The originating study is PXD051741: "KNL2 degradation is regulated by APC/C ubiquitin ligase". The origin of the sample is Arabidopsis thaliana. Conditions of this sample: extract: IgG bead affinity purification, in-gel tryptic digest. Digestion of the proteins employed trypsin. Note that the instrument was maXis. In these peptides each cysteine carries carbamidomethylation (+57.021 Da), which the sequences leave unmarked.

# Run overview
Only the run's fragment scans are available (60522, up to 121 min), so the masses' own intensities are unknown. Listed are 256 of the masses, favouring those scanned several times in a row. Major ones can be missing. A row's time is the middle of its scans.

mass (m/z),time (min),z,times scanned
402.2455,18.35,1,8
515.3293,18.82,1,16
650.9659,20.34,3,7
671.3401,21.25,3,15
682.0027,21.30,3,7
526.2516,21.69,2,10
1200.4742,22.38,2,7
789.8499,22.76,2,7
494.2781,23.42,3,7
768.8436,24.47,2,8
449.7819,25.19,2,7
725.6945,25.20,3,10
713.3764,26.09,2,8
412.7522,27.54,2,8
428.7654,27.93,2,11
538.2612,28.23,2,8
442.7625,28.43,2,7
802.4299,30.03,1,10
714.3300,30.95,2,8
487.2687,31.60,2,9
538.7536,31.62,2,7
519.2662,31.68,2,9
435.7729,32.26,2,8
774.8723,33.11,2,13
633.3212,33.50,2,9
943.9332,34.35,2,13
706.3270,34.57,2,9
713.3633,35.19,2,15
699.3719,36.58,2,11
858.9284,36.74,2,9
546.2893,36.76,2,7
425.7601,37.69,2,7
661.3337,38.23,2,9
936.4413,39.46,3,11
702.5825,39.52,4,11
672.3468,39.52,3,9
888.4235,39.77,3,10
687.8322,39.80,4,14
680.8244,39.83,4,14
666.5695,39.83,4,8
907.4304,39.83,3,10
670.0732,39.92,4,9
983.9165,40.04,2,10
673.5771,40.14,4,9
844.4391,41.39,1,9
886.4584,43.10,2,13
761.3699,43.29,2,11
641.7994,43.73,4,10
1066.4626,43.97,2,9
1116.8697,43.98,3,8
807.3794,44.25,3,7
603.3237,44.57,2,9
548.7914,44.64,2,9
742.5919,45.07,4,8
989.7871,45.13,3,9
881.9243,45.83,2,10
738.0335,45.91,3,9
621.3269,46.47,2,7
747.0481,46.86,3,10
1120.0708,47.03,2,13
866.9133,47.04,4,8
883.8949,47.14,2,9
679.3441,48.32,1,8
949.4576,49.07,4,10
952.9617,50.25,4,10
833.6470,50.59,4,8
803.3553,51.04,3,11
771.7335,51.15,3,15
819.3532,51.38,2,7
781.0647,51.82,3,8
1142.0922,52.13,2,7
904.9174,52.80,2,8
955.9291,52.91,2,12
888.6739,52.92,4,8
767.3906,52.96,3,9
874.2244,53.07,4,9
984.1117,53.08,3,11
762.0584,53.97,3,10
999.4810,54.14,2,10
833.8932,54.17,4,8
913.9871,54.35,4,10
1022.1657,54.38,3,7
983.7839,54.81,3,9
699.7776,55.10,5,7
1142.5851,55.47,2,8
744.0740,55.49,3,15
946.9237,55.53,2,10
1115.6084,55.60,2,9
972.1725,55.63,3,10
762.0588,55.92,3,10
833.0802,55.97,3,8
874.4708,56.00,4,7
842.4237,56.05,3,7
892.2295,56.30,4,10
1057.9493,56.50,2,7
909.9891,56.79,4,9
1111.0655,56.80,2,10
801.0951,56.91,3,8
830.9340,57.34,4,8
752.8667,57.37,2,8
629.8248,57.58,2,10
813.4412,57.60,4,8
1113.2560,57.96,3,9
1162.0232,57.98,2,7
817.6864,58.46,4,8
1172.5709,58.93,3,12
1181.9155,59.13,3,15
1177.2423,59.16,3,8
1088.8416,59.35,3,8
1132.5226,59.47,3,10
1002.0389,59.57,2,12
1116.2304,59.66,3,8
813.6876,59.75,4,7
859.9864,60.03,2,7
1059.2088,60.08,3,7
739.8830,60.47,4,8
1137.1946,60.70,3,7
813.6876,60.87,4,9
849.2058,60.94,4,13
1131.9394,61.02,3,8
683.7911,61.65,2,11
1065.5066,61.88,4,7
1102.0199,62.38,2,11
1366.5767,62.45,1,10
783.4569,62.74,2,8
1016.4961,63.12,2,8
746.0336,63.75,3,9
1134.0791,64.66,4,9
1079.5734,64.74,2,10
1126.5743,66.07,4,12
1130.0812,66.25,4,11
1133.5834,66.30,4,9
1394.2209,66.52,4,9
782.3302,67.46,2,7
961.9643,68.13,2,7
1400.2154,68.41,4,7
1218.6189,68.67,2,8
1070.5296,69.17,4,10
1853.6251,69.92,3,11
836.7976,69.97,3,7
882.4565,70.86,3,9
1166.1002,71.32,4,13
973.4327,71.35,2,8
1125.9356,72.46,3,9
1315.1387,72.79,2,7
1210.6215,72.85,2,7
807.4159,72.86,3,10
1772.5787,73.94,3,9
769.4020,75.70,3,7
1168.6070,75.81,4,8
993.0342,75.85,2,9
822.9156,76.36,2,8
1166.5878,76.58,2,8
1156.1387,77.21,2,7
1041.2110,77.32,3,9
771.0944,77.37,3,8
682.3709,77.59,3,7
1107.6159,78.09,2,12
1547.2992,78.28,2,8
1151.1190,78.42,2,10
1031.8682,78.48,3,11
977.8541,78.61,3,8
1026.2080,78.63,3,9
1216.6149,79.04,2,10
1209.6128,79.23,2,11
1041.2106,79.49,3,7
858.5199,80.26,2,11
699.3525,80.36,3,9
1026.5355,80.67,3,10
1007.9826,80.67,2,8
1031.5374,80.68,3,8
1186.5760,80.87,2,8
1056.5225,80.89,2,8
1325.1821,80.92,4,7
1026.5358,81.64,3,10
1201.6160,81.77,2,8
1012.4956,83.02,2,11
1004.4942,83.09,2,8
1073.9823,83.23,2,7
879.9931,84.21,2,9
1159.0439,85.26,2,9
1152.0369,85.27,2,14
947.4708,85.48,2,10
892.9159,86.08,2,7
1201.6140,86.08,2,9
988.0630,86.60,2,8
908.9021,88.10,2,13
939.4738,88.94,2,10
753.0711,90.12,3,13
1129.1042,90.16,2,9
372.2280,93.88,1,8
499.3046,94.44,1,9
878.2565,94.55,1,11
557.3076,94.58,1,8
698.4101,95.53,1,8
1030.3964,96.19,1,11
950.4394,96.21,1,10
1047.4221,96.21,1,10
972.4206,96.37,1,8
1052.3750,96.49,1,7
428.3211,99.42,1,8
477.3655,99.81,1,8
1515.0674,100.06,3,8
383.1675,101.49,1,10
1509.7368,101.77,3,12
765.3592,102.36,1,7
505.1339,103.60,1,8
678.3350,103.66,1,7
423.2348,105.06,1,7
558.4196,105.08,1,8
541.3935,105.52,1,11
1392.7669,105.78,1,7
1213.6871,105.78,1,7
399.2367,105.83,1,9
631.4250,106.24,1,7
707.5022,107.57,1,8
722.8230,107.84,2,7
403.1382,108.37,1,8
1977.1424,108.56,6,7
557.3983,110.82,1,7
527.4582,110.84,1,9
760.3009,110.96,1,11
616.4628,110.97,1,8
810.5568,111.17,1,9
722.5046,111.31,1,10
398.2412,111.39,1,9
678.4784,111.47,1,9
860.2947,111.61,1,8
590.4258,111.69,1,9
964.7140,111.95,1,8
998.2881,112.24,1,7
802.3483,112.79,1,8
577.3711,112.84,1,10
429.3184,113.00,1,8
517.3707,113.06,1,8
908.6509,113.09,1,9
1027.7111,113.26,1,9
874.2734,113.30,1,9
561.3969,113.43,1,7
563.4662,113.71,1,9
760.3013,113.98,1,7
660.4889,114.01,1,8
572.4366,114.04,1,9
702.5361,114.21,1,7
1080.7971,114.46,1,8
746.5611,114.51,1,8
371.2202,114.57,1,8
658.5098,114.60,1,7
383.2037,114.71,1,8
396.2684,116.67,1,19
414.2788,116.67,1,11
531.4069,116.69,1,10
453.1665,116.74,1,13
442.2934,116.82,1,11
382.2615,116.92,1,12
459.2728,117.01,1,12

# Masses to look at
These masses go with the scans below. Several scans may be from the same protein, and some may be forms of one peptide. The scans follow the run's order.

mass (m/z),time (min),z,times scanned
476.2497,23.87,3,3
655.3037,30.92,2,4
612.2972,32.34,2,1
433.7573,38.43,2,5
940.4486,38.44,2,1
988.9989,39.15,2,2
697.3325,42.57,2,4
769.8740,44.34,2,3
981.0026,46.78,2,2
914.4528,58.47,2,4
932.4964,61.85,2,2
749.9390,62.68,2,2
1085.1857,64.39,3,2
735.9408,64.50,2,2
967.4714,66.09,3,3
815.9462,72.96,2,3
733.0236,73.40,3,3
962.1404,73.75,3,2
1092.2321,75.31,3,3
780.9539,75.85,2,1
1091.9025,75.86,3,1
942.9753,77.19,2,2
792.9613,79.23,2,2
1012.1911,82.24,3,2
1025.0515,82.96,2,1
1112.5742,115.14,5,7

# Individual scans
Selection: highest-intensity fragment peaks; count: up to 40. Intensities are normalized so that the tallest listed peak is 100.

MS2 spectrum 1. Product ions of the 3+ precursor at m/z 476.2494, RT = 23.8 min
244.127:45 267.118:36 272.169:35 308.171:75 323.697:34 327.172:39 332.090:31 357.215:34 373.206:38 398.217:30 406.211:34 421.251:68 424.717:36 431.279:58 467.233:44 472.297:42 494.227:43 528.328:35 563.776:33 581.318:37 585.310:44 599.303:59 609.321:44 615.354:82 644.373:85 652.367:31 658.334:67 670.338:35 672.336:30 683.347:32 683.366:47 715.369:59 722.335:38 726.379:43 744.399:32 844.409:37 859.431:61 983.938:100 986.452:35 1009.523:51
Peak identities: y5 at 615.354; b3 at 308.171; b4 at 421.251; y7 at 859.431; y6-H2O at 726.379; y2 at 272.169; y4 at 528.328; b6 at 683.347; y6 at 744.399
Possible identities:
- HGLLFDESQKPR (0.90)
From: Mannosyl-oligosaccharide glucosidase GCS1 (GCS1, F4HTM3)

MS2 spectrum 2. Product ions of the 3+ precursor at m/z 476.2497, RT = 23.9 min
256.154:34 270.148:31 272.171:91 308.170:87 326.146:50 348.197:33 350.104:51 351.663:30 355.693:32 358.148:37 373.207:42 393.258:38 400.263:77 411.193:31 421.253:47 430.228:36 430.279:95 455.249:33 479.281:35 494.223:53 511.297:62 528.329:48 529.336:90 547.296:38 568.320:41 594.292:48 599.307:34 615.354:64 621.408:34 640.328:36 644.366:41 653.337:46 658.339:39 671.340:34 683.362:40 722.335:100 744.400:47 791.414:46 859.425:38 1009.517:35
Same precursor as scan 1 and at about the same time. Shared peaks include scan 1's b3, b4, b6, y2, y4, y5, y6 and y7.
Peak identities: y2 at 272.171; b3 at 308.170; y3 at 400.263; y5 at 615.354; y4-NH3 at 511.297; y4 at 528.329; y6 at 744.400; b4 at 421.253; b5 at 568.320; b6 at 683.362; a4 at 393.258; y7 at 859.425; y4-NH3 2+ at 256.154
Possible identities:
- HGLLFDESQKPR (0.99)
From: Mannosyl-oligosaccharide glucosidase GCS1 (GCS1, F4HTM3)

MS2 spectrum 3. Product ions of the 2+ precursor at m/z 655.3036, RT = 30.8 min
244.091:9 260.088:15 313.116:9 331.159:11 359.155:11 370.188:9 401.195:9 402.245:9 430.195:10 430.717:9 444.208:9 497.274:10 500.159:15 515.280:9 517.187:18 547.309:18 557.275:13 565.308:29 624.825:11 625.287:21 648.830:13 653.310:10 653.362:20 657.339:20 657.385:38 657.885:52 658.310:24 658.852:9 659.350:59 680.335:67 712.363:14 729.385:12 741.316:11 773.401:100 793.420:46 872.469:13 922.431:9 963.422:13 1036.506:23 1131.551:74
Peak identities: y5 at 680.335; y6 at 793.420; y4 at 565.308; y8 at 1036.506; b5 at 517.187; b5-NH3 at 500.159; y3 at 402.245
Possible identities:
- SGENEIDYINR (0.99)
From: a variant or close relative of Golgin candidate 6 (GC6, B0F9L4)

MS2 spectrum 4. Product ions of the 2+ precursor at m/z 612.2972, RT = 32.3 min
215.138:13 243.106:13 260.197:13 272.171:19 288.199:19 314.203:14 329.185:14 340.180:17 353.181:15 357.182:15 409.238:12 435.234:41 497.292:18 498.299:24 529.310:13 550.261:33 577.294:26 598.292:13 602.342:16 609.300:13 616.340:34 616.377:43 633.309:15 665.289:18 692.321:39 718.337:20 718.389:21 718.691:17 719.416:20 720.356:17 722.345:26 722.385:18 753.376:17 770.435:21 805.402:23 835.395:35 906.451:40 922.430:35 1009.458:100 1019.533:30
Peak identities: y9 at 1009.458; y3 at 435.234; y7 at 835.395; y8 at 922.430; y4 at 550.261; y2 at 272.171; y5 at 665.289; b2 at 215.138
Possible identities:
- TLSSGLDDYPR (0.99)
From: Mannosyl-oligosaccharide glucosidase GCS1 (GCS1, F4HTM3)

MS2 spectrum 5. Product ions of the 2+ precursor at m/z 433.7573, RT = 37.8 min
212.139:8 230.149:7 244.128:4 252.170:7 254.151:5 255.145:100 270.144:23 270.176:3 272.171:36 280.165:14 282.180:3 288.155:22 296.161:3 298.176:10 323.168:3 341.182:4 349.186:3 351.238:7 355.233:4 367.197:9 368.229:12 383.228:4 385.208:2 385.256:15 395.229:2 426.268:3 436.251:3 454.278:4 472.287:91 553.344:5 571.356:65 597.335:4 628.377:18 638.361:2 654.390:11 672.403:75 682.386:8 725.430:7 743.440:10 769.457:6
Peak identities: none
Possible identities: unassigned

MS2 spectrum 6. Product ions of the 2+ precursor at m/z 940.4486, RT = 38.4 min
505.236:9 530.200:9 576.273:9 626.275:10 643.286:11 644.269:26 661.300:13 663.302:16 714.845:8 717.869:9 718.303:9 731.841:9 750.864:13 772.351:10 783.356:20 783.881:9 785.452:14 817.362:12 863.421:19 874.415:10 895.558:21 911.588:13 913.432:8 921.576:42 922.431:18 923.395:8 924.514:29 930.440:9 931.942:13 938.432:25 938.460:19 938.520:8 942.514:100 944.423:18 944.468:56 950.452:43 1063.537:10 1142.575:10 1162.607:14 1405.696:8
Peak identities: y9 at 950.452; y8 at 863.421; y6 at 663.302; y11 at 1162.607; prec-NH3 2+ at 931.942; b8 at 817.362; y10 at 1063.537; b7 at 718.303; y5 at 576.273; y4 at 505.236; b9-NH3 at 913.432; y13 at 1405.696
Possible identities:
- SVNSSNEVLSSLSANSER (0.90)
From: AUGMIN subunit 5 (AUG5, Q9FMB4)

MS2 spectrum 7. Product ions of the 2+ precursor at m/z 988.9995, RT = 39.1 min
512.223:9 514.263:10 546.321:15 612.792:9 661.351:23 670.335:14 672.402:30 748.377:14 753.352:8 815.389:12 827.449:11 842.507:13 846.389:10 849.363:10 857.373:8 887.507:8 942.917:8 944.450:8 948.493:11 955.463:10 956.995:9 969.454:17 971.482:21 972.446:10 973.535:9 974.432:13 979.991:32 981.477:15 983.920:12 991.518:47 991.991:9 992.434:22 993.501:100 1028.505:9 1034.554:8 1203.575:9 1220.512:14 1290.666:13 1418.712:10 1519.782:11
Peak identities: prec-H2O 2+ at 979.991; y6 at 661.351; y5 at 546.321; y11 at 1290.666; b8 at 815.389; y14 at 1519.782; y13 at 1418.712; prec-CH4SO 2+ at 956.995; b11 at 1203.575; y8 at 887.507; y9 at 1034.554
Possible identities:
- QLSETGAQQM[+15.9949]LLDTQAVK (0.99)
From: Vacuolar protein sorting-associated protein 53 A (VPS53, Q0WQF4)

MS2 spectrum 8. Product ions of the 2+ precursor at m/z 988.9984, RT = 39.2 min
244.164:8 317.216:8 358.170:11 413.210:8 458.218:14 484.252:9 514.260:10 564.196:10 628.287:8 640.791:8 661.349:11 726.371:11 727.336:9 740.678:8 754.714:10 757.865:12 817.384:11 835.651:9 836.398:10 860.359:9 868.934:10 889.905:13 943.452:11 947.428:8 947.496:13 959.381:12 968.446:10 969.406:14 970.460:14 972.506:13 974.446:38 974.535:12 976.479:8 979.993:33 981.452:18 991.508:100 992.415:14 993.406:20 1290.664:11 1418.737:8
Same precursor as scan 7 and at about the same time. The peaks in common include that scan's y6, y11 and y13.
Peak identities: prec-H2O 2+ at 979.993; b4 at 458.218; y11 at 1290.664; y6 at 661.349; b9 at 943.452; y13 at 1418.737; y3 at 317.216
Possible identities:
- QLSETGAQQM[+15.9949]LLDTQAVK (0.90)
From: Vacuolar protein sorting-associated protein 53 A (VPS53, Q0WQF4)

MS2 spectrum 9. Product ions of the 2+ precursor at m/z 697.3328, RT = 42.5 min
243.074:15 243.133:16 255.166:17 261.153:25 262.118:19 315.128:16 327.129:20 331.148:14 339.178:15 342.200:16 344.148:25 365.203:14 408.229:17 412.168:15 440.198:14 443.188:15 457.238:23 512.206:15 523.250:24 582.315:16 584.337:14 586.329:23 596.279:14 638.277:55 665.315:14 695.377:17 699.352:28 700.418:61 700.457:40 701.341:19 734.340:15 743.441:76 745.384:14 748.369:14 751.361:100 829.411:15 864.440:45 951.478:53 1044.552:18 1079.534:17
Peak identities: y6 at 751.361; y5 at 638.277; y8 at 951.478; y7 at 864.440; int(LDD) at 344.148; y2 at 261.153; y4 at 523.250; int(QQSI) at 457.238; y9 at 1079.534; int(ILD) at 342.200; b3 at 315.128; b5-H2O at 512.206; b4 at 443.188; y6-NH3 at 734.340
Possible identities:
- ADQQSILDDFNK (0.99)
From: Vacuolar protein sorting-associated protein 53 A (VPS53, Q0WQF4)

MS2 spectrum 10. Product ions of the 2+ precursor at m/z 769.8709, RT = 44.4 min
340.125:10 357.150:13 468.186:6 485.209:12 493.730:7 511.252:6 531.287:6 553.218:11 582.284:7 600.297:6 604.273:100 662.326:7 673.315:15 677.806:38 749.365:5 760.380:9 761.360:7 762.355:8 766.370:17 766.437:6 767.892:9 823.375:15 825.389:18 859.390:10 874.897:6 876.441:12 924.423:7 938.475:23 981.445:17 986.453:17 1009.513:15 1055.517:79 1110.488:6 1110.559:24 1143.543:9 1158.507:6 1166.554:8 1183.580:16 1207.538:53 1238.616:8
Peak identities: y10 2+ at 604.273; y10 at 1207.538; y11 2+ at 677.806; y8 at 981.445; y6 at 823.375; y10-CH4SO at 1143.543; prec-NH3 2+ at 761.360; y7 at 924.423; y5-CH4SO at 662.326; y9 at 1110.488
Possible identities:
- ALFPEGTPM[+15.9949]EFQR (0.99)
From: Vacuolar protein sorting-associated protein 53 A (VPS53, Q0WQF4)
Likely also present: NNQQPVWYFTDK, 2+, precursor 770.37. Ions: b3 at 357.150; b4 at 485.209; y5 at 673.315; y8 at 1055.517; y9 at 1183.580

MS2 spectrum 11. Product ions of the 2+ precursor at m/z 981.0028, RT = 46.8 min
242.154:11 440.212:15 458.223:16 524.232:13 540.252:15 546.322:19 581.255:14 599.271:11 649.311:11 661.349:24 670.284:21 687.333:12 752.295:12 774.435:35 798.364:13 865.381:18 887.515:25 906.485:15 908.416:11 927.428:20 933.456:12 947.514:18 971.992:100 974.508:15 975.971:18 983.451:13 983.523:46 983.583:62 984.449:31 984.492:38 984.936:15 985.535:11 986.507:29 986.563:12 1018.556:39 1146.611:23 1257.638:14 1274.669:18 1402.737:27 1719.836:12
Compared with scan 8, the neutral mass is about 15.99 Da lighter. Recurring here: that scan's b4 and y6. Moved by the same mass: that scan's y11 to 1274.669, y13 to 1402.737.
Peak identities: prec-H2O 2+ at 971.992; y9 at 1018.556; y7 at 774.435; y13 at 1402.737; y8 at 887.515; y6 at 661.349; y10 at 1146.611; y5 at 546.322; y11 at 1274.669; b4 at 458.223; b4-H2O at 440.212; y11-NH3 at 1257.638; b8-NH3 at 798.364; b7 at 687.333; y16 at 1719.836; b2 at 242.154; b6-NH3 at 599.271
Possible identities:
- QLSETGAQQMLLDTQAVK (0.99)
From: Vacuolar protein sorting-associated protein 53 A (VPS53, Q0WQF4)

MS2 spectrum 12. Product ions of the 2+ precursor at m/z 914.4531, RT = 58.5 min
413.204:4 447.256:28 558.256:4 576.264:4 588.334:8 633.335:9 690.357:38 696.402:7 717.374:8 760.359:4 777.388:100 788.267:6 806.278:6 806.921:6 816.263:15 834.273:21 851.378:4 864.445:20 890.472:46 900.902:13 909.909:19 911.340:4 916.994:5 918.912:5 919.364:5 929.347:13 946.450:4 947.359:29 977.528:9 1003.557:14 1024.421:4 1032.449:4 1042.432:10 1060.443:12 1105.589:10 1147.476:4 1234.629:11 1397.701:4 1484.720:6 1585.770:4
Peak identities: y8 at 864.445; y11 at 1234.629; y10 at 1105.589; y9 at 977.528; y6 at 588.334; y7 at 717.374; y13 at 1484.720; y12 at 1397.701; b7 at 851.378; b5-H2O at 576.264; b4-H2O at 413.204; y14 at 1585.770; b8-H2O at 946.450
Possible identities:
- ELTSYEQIFEGAELAK (0.99)
From: Vacuolar protein sorting-associated protein 53 A (VPS53, Q0WQF4)

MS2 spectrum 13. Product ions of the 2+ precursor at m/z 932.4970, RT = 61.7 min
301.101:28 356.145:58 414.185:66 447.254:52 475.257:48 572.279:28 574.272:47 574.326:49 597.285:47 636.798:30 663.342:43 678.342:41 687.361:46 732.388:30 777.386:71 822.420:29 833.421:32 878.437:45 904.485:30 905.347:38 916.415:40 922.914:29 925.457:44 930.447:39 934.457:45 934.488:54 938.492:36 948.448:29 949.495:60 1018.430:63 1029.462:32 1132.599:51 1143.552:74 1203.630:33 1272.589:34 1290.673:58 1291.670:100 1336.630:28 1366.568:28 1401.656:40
Peak identities: y12 at 1290.673; y10 at 1132.599; b5 at 574.326; b4 at 475.257; y6 at 663.342; y11 at 1203.630; b7 at 732.388; y8 at 904.485
Possible identities:
- LTM[+15.9949]LVSAVEQLQVMASK (0.90)
From: Vacuolar protein sorting-associated protein 53 A (VPS53, Q0WQF4)

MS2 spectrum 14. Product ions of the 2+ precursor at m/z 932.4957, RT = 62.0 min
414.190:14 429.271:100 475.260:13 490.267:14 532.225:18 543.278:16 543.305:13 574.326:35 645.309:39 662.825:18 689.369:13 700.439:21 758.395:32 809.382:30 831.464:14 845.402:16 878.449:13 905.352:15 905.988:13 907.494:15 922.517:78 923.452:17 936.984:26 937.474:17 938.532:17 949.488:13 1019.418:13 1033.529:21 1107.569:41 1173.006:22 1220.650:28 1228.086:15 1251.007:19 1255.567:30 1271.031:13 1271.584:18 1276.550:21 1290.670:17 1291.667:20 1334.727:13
Same precursor as scan 13 and at about the same time. The peaks in common include scan 13's b4, b5 and y12.
Peak identities: b5 at 574.326; y9 at 1033.529; y12 isotope at 1291.667; y12 at 1290.670; b8 at 831.464; b4 at 475.260
Possible identities:
- LTM[+15.9949]LVSAVEQLQVMASK (0.60)
From: Vacuolar protein sorting-associated protein 53 A (VPS53, Q0WQF4), if the peptide is right

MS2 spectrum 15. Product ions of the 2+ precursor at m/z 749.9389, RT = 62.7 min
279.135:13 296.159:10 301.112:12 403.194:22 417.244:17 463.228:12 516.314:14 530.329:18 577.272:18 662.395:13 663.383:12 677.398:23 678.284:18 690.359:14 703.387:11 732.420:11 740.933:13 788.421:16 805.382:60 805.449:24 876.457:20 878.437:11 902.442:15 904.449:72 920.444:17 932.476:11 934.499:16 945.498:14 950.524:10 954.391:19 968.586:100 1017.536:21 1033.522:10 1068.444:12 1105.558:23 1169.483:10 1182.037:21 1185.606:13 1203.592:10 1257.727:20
Peak identities: y9 at 968.586; y13-NH3 2+ at 677.398; y12 at 1257.727; prec-H2O 2+ at 740.933; b3-NH3 at 296.159
Possible identities:
- QLAAFPAQLTGLLR (0.60)
From: Protein SDA1 (F3F19.18, Q9SAE9), if the peptide is right

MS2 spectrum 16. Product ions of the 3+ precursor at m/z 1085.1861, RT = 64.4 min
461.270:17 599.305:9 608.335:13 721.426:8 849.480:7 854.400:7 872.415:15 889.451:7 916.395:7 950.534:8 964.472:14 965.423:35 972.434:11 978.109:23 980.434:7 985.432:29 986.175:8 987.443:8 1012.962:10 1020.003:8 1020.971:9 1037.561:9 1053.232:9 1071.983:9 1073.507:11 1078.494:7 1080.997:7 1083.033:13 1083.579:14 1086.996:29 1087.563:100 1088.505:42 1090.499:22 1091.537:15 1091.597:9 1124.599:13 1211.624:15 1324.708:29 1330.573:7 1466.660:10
Peak identities: y12 at 1324.708; y4 at 461.270; b7 at 872.415; y11 at 1211.624; y5 at 608.335; y10 at 1124.599; b5 at 599.305; y9 at 1037.561; y6 at 721.426; y8 at 950.534; y19 2+ at 1020.003; b8 at 987.443; b11 at 1330.573; y7 at 849.480; b7-H2O at 854.400
Possible identities:
- IVQEESWDVEDGSQNNVLSSSTQLFSNIK (0.99)
From: Vacuolar protein sorting-associated protein 53 A (VPS53, Q0WQF4)

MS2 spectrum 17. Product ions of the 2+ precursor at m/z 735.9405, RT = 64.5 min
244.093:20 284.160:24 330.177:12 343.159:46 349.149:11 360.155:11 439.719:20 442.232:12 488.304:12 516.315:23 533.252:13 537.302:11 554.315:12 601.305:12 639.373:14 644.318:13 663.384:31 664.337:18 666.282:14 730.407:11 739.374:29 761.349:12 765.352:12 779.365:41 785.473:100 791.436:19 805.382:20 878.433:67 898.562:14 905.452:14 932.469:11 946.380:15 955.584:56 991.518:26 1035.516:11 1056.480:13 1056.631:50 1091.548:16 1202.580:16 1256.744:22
Peak identities: y7 at 785.473; y9 at 955.584; y10 at 1056.631; b3-H2O at 284.160; y12 at 1256.744; int(PLSDLL) at 639.373; y8 at 898.562; y4 at 488.304
Possible identities:
- LTSLTGLPLSDLLK (0.90)
From: Mannosyl-oligosaccharide glucosidase GCS1 (GCS1, F4HTM3)

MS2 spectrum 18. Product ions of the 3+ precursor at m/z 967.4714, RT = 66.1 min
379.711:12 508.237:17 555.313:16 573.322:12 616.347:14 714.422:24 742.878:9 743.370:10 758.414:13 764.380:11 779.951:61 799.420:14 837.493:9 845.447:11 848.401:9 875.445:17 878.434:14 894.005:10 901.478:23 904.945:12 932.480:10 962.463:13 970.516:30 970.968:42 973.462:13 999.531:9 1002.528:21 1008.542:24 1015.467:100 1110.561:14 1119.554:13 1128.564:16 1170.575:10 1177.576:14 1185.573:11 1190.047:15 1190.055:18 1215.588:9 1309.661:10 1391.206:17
Peak identities: y8 at 901.478; y9 at 1002.528; y5 at 616.347; b7 at 764.380
Possible identities:
- SSALEYINQM[+15.9949]FPTEASLTGVEPLMQK (0.60)
From: Vacuolar protein sorting-associated protein 53 A (VPS53, Q0WQF4), if the peptide is right

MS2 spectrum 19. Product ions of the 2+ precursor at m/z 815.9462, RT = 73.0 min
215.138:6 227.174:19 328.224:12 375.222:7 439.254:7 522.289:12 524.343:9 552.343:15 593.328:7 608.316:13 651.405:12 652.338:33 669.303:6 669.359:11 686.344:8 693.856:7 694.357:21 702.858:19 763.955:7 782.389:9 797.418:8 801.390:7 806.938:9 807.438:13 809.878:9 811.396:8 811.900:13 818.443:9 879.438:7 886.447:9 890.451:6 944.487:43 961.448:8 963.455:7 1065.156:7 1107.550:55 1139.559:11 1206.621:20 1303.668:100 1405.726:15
Peak identities: y10 at 1303.668; y8 at 1107.550; y7 at 944.487; y10 2+ at 652.338; y9 at 1206.621; y11 2+ at 702.858; b2 at 227.174; prec-NH3 2+ at 807.438; y4 at 522.289; b3 at 328.224; y5 at 669.359; b5 at 524.343; prec-H2O 2+ at 806.938; int(PVYFQF) at 782.389; y6 at 797.418; y11-H2O 2+ at 693.856; y3 at 375.222; int(LT) at 215.138
Possible identities:
- LLTPVYFQFFLDK (0.99)
From: Vacuolar protein sorting-associated protein 53 A (VPS53, Q0WQF4)

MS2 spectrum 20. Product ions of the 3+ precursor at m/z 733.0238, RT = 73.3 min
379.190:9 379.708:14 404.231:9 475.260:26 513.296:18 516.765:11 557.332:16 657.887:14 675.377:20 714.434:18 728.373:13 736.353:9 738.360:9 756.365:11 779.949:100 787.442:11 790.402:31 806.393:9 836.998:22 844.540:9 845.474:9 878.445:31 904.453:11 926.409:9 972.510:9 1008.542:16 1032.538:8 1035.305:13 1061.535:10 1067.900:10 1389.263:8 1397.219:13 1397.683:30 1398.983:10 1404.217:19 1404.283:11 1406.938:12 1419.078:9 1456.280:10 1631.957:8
Peak identities: y7 at 790.402; y4 at 475.260; y6 at 675.377; a7 at 728.373; b7 at 756.365; y9 2+ at 516.765; b7-H2O at 738.360; y3 at 404.231; y9 at 1032.538
Possible identities:
- QSAPCVLFFDELDSIATQR (0.90)
From: Cell division control protein 48 homolog A (CDC48A, P54609) (or a close relative)

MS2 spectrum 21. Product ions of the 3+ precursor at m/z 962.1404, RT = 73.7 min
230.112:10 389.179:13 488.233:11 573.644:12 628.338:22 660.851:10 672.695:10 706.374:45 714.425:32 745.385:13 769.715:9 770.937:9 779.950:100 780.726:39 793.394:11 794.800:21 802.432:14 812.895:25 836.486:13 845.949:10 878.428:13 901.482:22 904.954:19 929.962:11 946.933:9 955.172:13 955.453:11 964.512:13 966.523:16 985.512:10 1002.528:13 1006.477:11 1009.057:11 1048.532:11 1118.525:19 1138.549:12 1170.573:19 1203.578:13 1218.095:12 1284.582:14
Peak identities: y8 at 901.482; y12-H2O 2+ at 628.338; b11 at 1284.582; y9 at 1002.528; b8 at 878.428; y3-NH3 at 389.179; y6 at 745.385; b9 at 1006.477; b5 at 488.233; y9-NH3 at 985.512
Possible identities:
- SSALEYINQMFPTEASLTGVEPLMQK (0.90)
From: Vacuolar protein sorting-associated protein 53 A (VPS53, Q0WQF4)

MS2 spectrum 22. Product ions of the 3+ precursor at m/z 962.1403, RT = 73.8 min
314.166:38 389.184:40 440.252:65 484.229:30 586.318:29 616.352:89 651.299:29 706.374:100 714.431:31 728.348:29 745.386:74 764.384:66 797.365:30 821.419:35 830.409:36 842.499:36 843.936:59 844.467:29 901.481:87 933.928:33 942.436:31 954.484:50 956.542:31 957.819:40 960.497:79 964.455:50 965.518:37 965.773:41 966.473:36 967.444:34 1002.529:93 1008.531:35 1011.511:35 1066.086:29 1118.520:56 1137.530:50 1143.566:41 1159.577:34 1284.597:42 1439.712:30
The same precursor as scan 21 and at about the same time. Shared peaks include scan 21's b11, y6, y8 and y9.
Peak identities: y9 at 1002.529; y5 at 616.352; y8 at 901.481; y6 at 745.386; b7 at 764.384; b10 at 1137.530; b11 at 1284.597; y3-NH3 at 389.184; b6 at 651.299; y7 at 844.467
Possible identities:
- SSALEYINQMFPTEASLTGVEPLMQK (0.90)
From: Vacuolar protein sorting-associated protein 53 A (VPS53, Q0WQF4)

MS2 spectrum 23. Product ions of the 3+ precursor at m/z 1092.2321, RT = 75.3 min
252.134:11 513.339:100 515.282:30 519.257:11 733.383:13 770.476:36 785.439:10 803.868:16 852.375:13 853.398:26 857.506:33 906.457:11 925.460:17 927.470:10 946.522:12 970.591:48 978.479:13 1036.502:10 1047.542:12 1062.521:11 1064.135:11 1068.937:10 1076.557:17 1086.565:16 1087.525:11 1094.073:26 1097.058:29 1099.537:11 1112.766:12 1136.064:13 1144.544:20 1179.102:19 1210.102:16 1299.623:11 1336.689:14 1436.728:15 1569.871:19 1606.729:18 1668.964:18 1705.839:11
Peak identities: y5 at 513.339; y10 at 970.591; y8 at 770.476; y9 at 857.506; y16 at 1569.871; y24-H2O 2+ at 1179.102; b15 at 1606.729; y17 at 1668.964; prec-NH3 3+ at 1086.565; b12 at 1299.623; y16 2+ at 785.439
Possible identities:
- VPWSTLESVGDQSGYVN[+0.9840]GINTVLSGSIPVLGK (0.45)
- VPWSTLESVGDQSGYVNGIN[+0.9840]TVLSGSIPVLGK (0.10)
The peaks do not settle the modification site.
From: Vacuolar protein sorting-associated protein 53 A (VPS53, Q0WQF4), if the peptide is right

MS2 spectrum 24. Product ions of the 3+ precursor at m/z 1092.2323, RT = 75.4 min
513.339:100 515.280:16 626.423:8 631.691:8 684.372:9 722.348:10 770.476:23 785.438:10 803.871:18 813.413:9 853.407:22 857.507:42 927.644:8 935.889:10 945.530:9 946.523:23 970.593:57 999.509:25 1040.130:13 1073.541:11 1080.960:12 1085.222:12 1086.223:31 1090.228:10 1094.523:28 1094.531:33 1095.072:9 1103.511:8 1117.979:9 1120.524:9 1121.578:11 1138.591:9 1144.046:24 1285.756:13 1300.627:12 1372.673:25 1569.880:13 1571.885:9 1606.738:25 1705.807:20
Peak identities: y5 at 513.339; y10 at 970.593; y9 at 857.507; prec-H2O 3+ at 1086.223; b15 at 1606.738; b9 at 999.509; y8 at 770.476; b16 at 1705.807; y16 at 1569.880; y16 2+ at 785.438; b7 at 813.413; y23 2+ at 1138.591; b6 at 684.372; y6 at 626.423
Possible identities:
- VPWSTLESVGDQSGYVNGIN[+0.9840]TVLSGSIPVLGK (0.55)
- VPWSTLESVGDQSGYVN[+0.9840]GINTVLSGSIPVLGK (0.25)
The peaks do not settle the modification site.
From: Vacuolar protein sorting-associated protein 53 A (VPS53, Q0WQF4), if the peptide is right

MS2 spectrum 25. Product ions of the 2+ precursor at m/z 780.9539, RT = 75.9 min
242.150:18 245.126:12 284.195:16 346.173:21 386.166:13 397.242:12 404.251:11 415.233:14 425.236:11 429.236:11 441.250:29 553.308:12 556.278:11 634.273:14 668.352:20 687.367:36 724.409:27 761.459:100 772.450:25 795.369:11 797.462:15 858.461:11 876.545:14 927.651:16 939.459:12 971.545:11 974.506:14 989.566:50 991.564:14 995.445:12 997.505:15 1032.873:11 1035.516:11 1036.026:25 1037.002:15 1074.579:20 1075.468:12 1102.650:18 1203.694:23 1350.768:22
Peak identities: y7 at 761.459; y9 at 989.566; b6 at 687.367; b4-H2O at 441.250; y13 2+ at 724.409; prec-NH3 2+ at 772.450; y11 at 1203.694; y12 at 1350.768; int(PFT) at 346.173; y10 at 1102.650; int(PF) at 245.126; y9-H2O at 971.545; y4 at 404.251
Possible identities:
- LPFTIDIPFISGIK (0.99)
From: Mannosyl-oligosaccharide glucosidase GCS1 (GCS1, F4HTM3)

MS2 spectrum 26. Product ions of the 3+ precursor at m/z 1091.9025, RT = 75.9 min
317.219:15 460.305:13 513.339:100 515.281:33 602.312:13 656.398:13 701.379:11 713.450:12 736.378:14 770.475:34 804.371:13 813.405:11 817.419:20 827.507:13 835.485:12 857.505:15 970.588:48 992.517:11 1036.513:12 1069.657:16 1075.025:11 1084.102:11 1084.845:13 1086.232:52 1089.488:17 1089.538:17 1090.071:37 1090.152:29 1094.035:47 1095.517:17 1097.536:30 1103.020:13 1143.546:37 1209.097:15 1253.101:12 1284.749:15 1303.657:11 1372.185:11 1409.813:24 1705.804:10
Peak identities: y5 at 513.339; prec-NH3 3+ at 1086.232; y10 at 970.588; y8 at 770.475; y11 at 1069.657; y9 at 857.505; y13 at 1284.749; y3 at 317.219; y7 at 713.450; b7 at 813.405; b16 at 1705.804
Possible identities:
- VPWSTLESVGDQSGYVNGINTVLSGSIPVLGK (0.90)
From: Vacuolar protein sorting-associated protein 53 A (VPS53, Q0WQF4)

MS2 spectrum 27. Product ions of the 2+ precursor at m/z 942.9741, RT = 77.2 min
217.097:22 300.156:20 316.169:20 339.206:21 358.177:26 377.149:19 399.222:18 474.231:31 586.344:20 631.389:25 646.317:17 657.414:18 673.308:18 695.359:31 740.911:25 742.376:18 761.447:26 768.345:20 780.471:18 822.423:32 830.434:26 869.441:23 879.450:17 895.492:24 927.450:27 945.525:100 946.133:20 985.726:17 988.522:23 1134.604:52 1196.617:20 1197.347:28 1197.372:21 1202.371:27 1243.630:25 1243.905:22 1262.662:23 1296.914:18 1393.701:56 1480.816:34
Peak identities: y12 at 1393.701; y10 at 1134.604; b5-H2O at 474.231; y7 at 761.447; y9-NH3 at 988.522; y11 at 1262.662
Possible identities:
- GVSTFMQEMLETASILK (0.90)
From: DNA mismatch repair protein MSH2 (MSH2, O24617)

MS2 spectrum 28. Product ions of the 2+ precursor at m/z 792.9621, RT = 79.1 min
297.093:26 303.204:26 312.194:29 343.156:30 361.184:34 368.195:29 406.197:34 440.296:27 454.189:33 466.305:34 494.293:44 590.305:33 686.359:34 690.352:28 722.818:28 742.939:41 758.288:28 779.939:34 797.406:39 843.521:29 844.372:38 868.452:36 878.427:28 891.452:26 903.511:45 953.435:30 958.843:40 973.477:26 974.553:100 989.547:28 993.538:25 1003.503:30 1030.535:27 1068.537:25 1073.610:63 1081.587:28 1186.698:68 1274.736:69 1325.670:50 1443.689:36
Peak identities: y9 at 974.553; y11 at 1186.698; y10 at 1073.610; y8 at 903.511; b5-H2O at 494.293; b3 at 312.194; y3 at 303.204
Possible identities:
- TPLSLVAGLMWLGVK (0.90)
From: Mannosyl-oligosaccharide glucosidase GCS1 (GCS1, F4HTM3)

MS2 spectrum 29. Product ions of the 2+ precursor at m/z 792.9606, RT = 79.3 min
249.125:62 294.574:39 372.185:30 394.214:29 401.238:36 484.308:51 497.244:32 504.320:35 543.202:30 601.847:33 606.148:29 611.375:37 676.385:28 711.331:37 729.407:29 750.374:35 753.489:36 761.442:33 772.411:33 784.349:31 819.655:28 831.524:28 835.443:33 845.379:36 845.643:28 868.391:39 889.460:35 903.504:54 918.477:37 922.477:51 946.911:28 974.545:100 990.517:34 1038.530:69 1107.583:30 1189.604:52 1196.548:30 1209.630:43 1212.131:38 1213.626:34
Peak identities: y9 at 974.545; y8 at 903.504; b6 at 611.375
Possible identities:
- TPLSLVAGLMWLGVK (0.60)
From: Mannosyl-oligosaccharide glucosidase GCS1 (GCS1, F4HTM3), if the peptide is right

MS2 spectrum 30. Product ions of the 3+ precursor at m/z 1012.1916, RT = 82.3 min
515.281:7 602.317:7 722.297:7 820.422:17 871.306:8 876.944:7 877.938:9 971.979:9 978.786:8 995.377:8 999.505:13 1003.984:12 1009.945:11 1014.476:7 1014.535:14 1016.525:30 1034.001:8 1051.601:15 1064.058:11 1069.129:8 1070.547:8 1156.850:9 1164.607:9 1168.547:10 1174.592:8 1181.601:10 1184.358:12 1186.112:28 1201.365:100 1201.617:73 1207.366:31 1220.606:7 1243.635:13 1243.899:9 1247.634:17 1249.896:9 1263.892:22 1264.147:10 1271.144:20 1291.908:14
Peak identities: none
Possible identities: none found

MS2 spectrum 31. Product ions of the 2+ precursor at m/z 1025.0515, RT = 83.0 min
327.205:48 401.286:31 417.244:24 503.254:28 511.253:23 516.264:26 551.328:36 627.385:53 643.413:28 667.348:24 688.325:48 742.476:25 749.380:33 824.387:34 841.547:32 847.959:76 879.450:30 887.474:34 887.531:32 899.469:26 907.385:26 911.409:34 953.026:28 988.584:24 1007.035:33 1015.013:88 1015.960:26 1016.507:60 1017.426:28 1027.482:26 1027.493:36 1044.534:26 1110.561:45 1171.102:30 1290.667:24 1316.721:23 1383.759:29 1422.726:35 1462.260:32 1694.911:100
Peak identities: y14 at 1694.911; y14 2+ at 847.959; y5 at 627.385; b13 at 1422.726; b8-H2O at 749.380; y7 at 887.531; y11 at 1383.759; y16 2+ at 953.026; y3 at 417.244
Possible identities:
- SGPLPVDTFTFIFPILER (0.90)
From: a variant or close relative of Protein ILITYHIA (ILA, F4I893)
Likely also present: VSDWNESLQM[+15.9949]VVLELIR, 2+, precursor 1024.03. Ions: y3 at 401.286; y5 at 643.413; y6 at 742.476; y7 at 841.547; y8 at 988.584

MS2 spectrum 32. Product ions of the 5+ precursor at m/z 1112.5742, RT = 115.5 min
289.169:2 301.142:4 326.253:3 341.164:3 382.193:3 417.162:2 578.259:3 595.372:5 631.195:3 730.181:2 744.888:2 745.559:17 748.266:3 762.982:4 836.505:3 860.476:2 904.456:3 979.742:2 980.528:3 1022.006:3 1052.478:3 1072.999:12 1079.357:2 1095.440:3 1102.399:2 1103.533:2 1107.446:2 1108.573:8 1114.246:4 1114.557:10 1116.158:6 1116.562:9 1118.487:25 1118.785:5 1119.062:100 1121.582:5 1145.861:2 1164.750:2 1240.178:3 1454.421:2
Peak identities: none
Possible identities: no peptide assigned

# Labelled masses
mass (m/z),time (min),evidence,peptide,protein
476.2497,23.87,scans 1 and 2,HGLLFDESQKPR,GCS1
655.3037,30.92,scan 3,SGENEIDYINR,a variant or close relative of GC6
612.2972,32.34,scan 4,TLSSGLDDYPR,GCS1
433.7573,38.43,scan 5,not assigned,-
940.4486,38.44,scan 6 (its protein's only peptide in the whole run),SVNSSNEVLSSLSANSER,AUG5 (rests on one peptide)
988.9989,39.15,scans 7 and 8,QLSETGAQQM[+15.9949]LLDTQAVK,VPS53
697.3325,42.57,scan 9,ADQQSILDDFNK,VPS53
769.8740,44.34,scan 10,ALFPEGTPM[+15.9949]EFQR,VPS53
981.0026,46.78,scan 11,QLSETGAQQMLLDTQAVK,VPS53
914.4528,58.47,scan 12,ELTSYEQIFEGAELAK,VPS53
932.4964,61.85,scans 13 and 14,LTM[+15.9949]LVSAVEQLQVMASK,VPS53
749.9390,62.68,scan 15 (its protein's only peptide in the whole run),QLAAFPAQLTGLLR (uncertain),"F3F19.18, if the peptide is right (rests on one peptide)"
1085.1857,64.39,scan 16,IVQEESWDVEDGSQNNVLSSSTQLFSNIK,VPS53
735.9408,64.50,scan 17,LTSLTGLPLSDLLK,GCS1
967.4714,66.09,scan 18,SSALEYINQM[+15.9949]FPTEASLTGVEPLMQK (uncertain),"VPS53, if the peptide is right"
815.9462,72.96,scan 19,LLTPVYFQFFLDK,VPS53
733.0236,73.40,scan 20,QSAPCVLFFDELDSIATQR,CDC48A (or a close relative)
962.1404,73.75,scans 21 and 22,SSALEYINQMFPTEASLTGVEPLMQK,VPS53
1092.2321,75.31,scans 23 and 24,VPWSTLESVGDQSGYVNGIN[+0.9840]TVLSGSIPVLGK (uncertain),"VPS53, if the peptide is right"
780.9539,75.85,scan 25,LPFTIDIPFISGIK,GCS1
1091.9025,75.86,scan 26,VPWSTLESVGDQSGYVNGINTVLSGSIPVLGK,VPS53
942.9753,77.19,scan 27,GVSTFMQEMLETASILK,MSH2
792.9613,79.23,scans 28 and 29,TPLSLVAGLMWLGVK,GCS1
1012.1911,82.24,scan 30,not assigned,-
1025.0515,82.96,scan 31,SGPLPVDTFTFIFPILER,a variant or close relative of ILA
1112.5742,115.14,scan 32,not assigned,-

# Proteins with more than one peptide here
- Scans 1, 2, 4, 17, 25 and 28: 5 peptides of Mannosyl-oligosaccharide glucosidase GCS1 (GCS1, F4HTM3). These scans cover residues 74-85, 126-140, 322-335, 345-358 and 580-590 of its 852 residues. Scan 29 may belong here too.
- Scans 7, 8, 9, 10, 11, 12, 13, 16, 19, 21, 22 and 26: 9 peptides of Vacuolar protein sorting-associated protein 53 A (VPS53, Q0WQF4). These scans cover residues 4-29, 114-130, 225-240, 418-446, 582-626, 644-661, 711-723 and 733-744 of its 828 residues. Scans 14, 18, 23 and 24 may belong here too.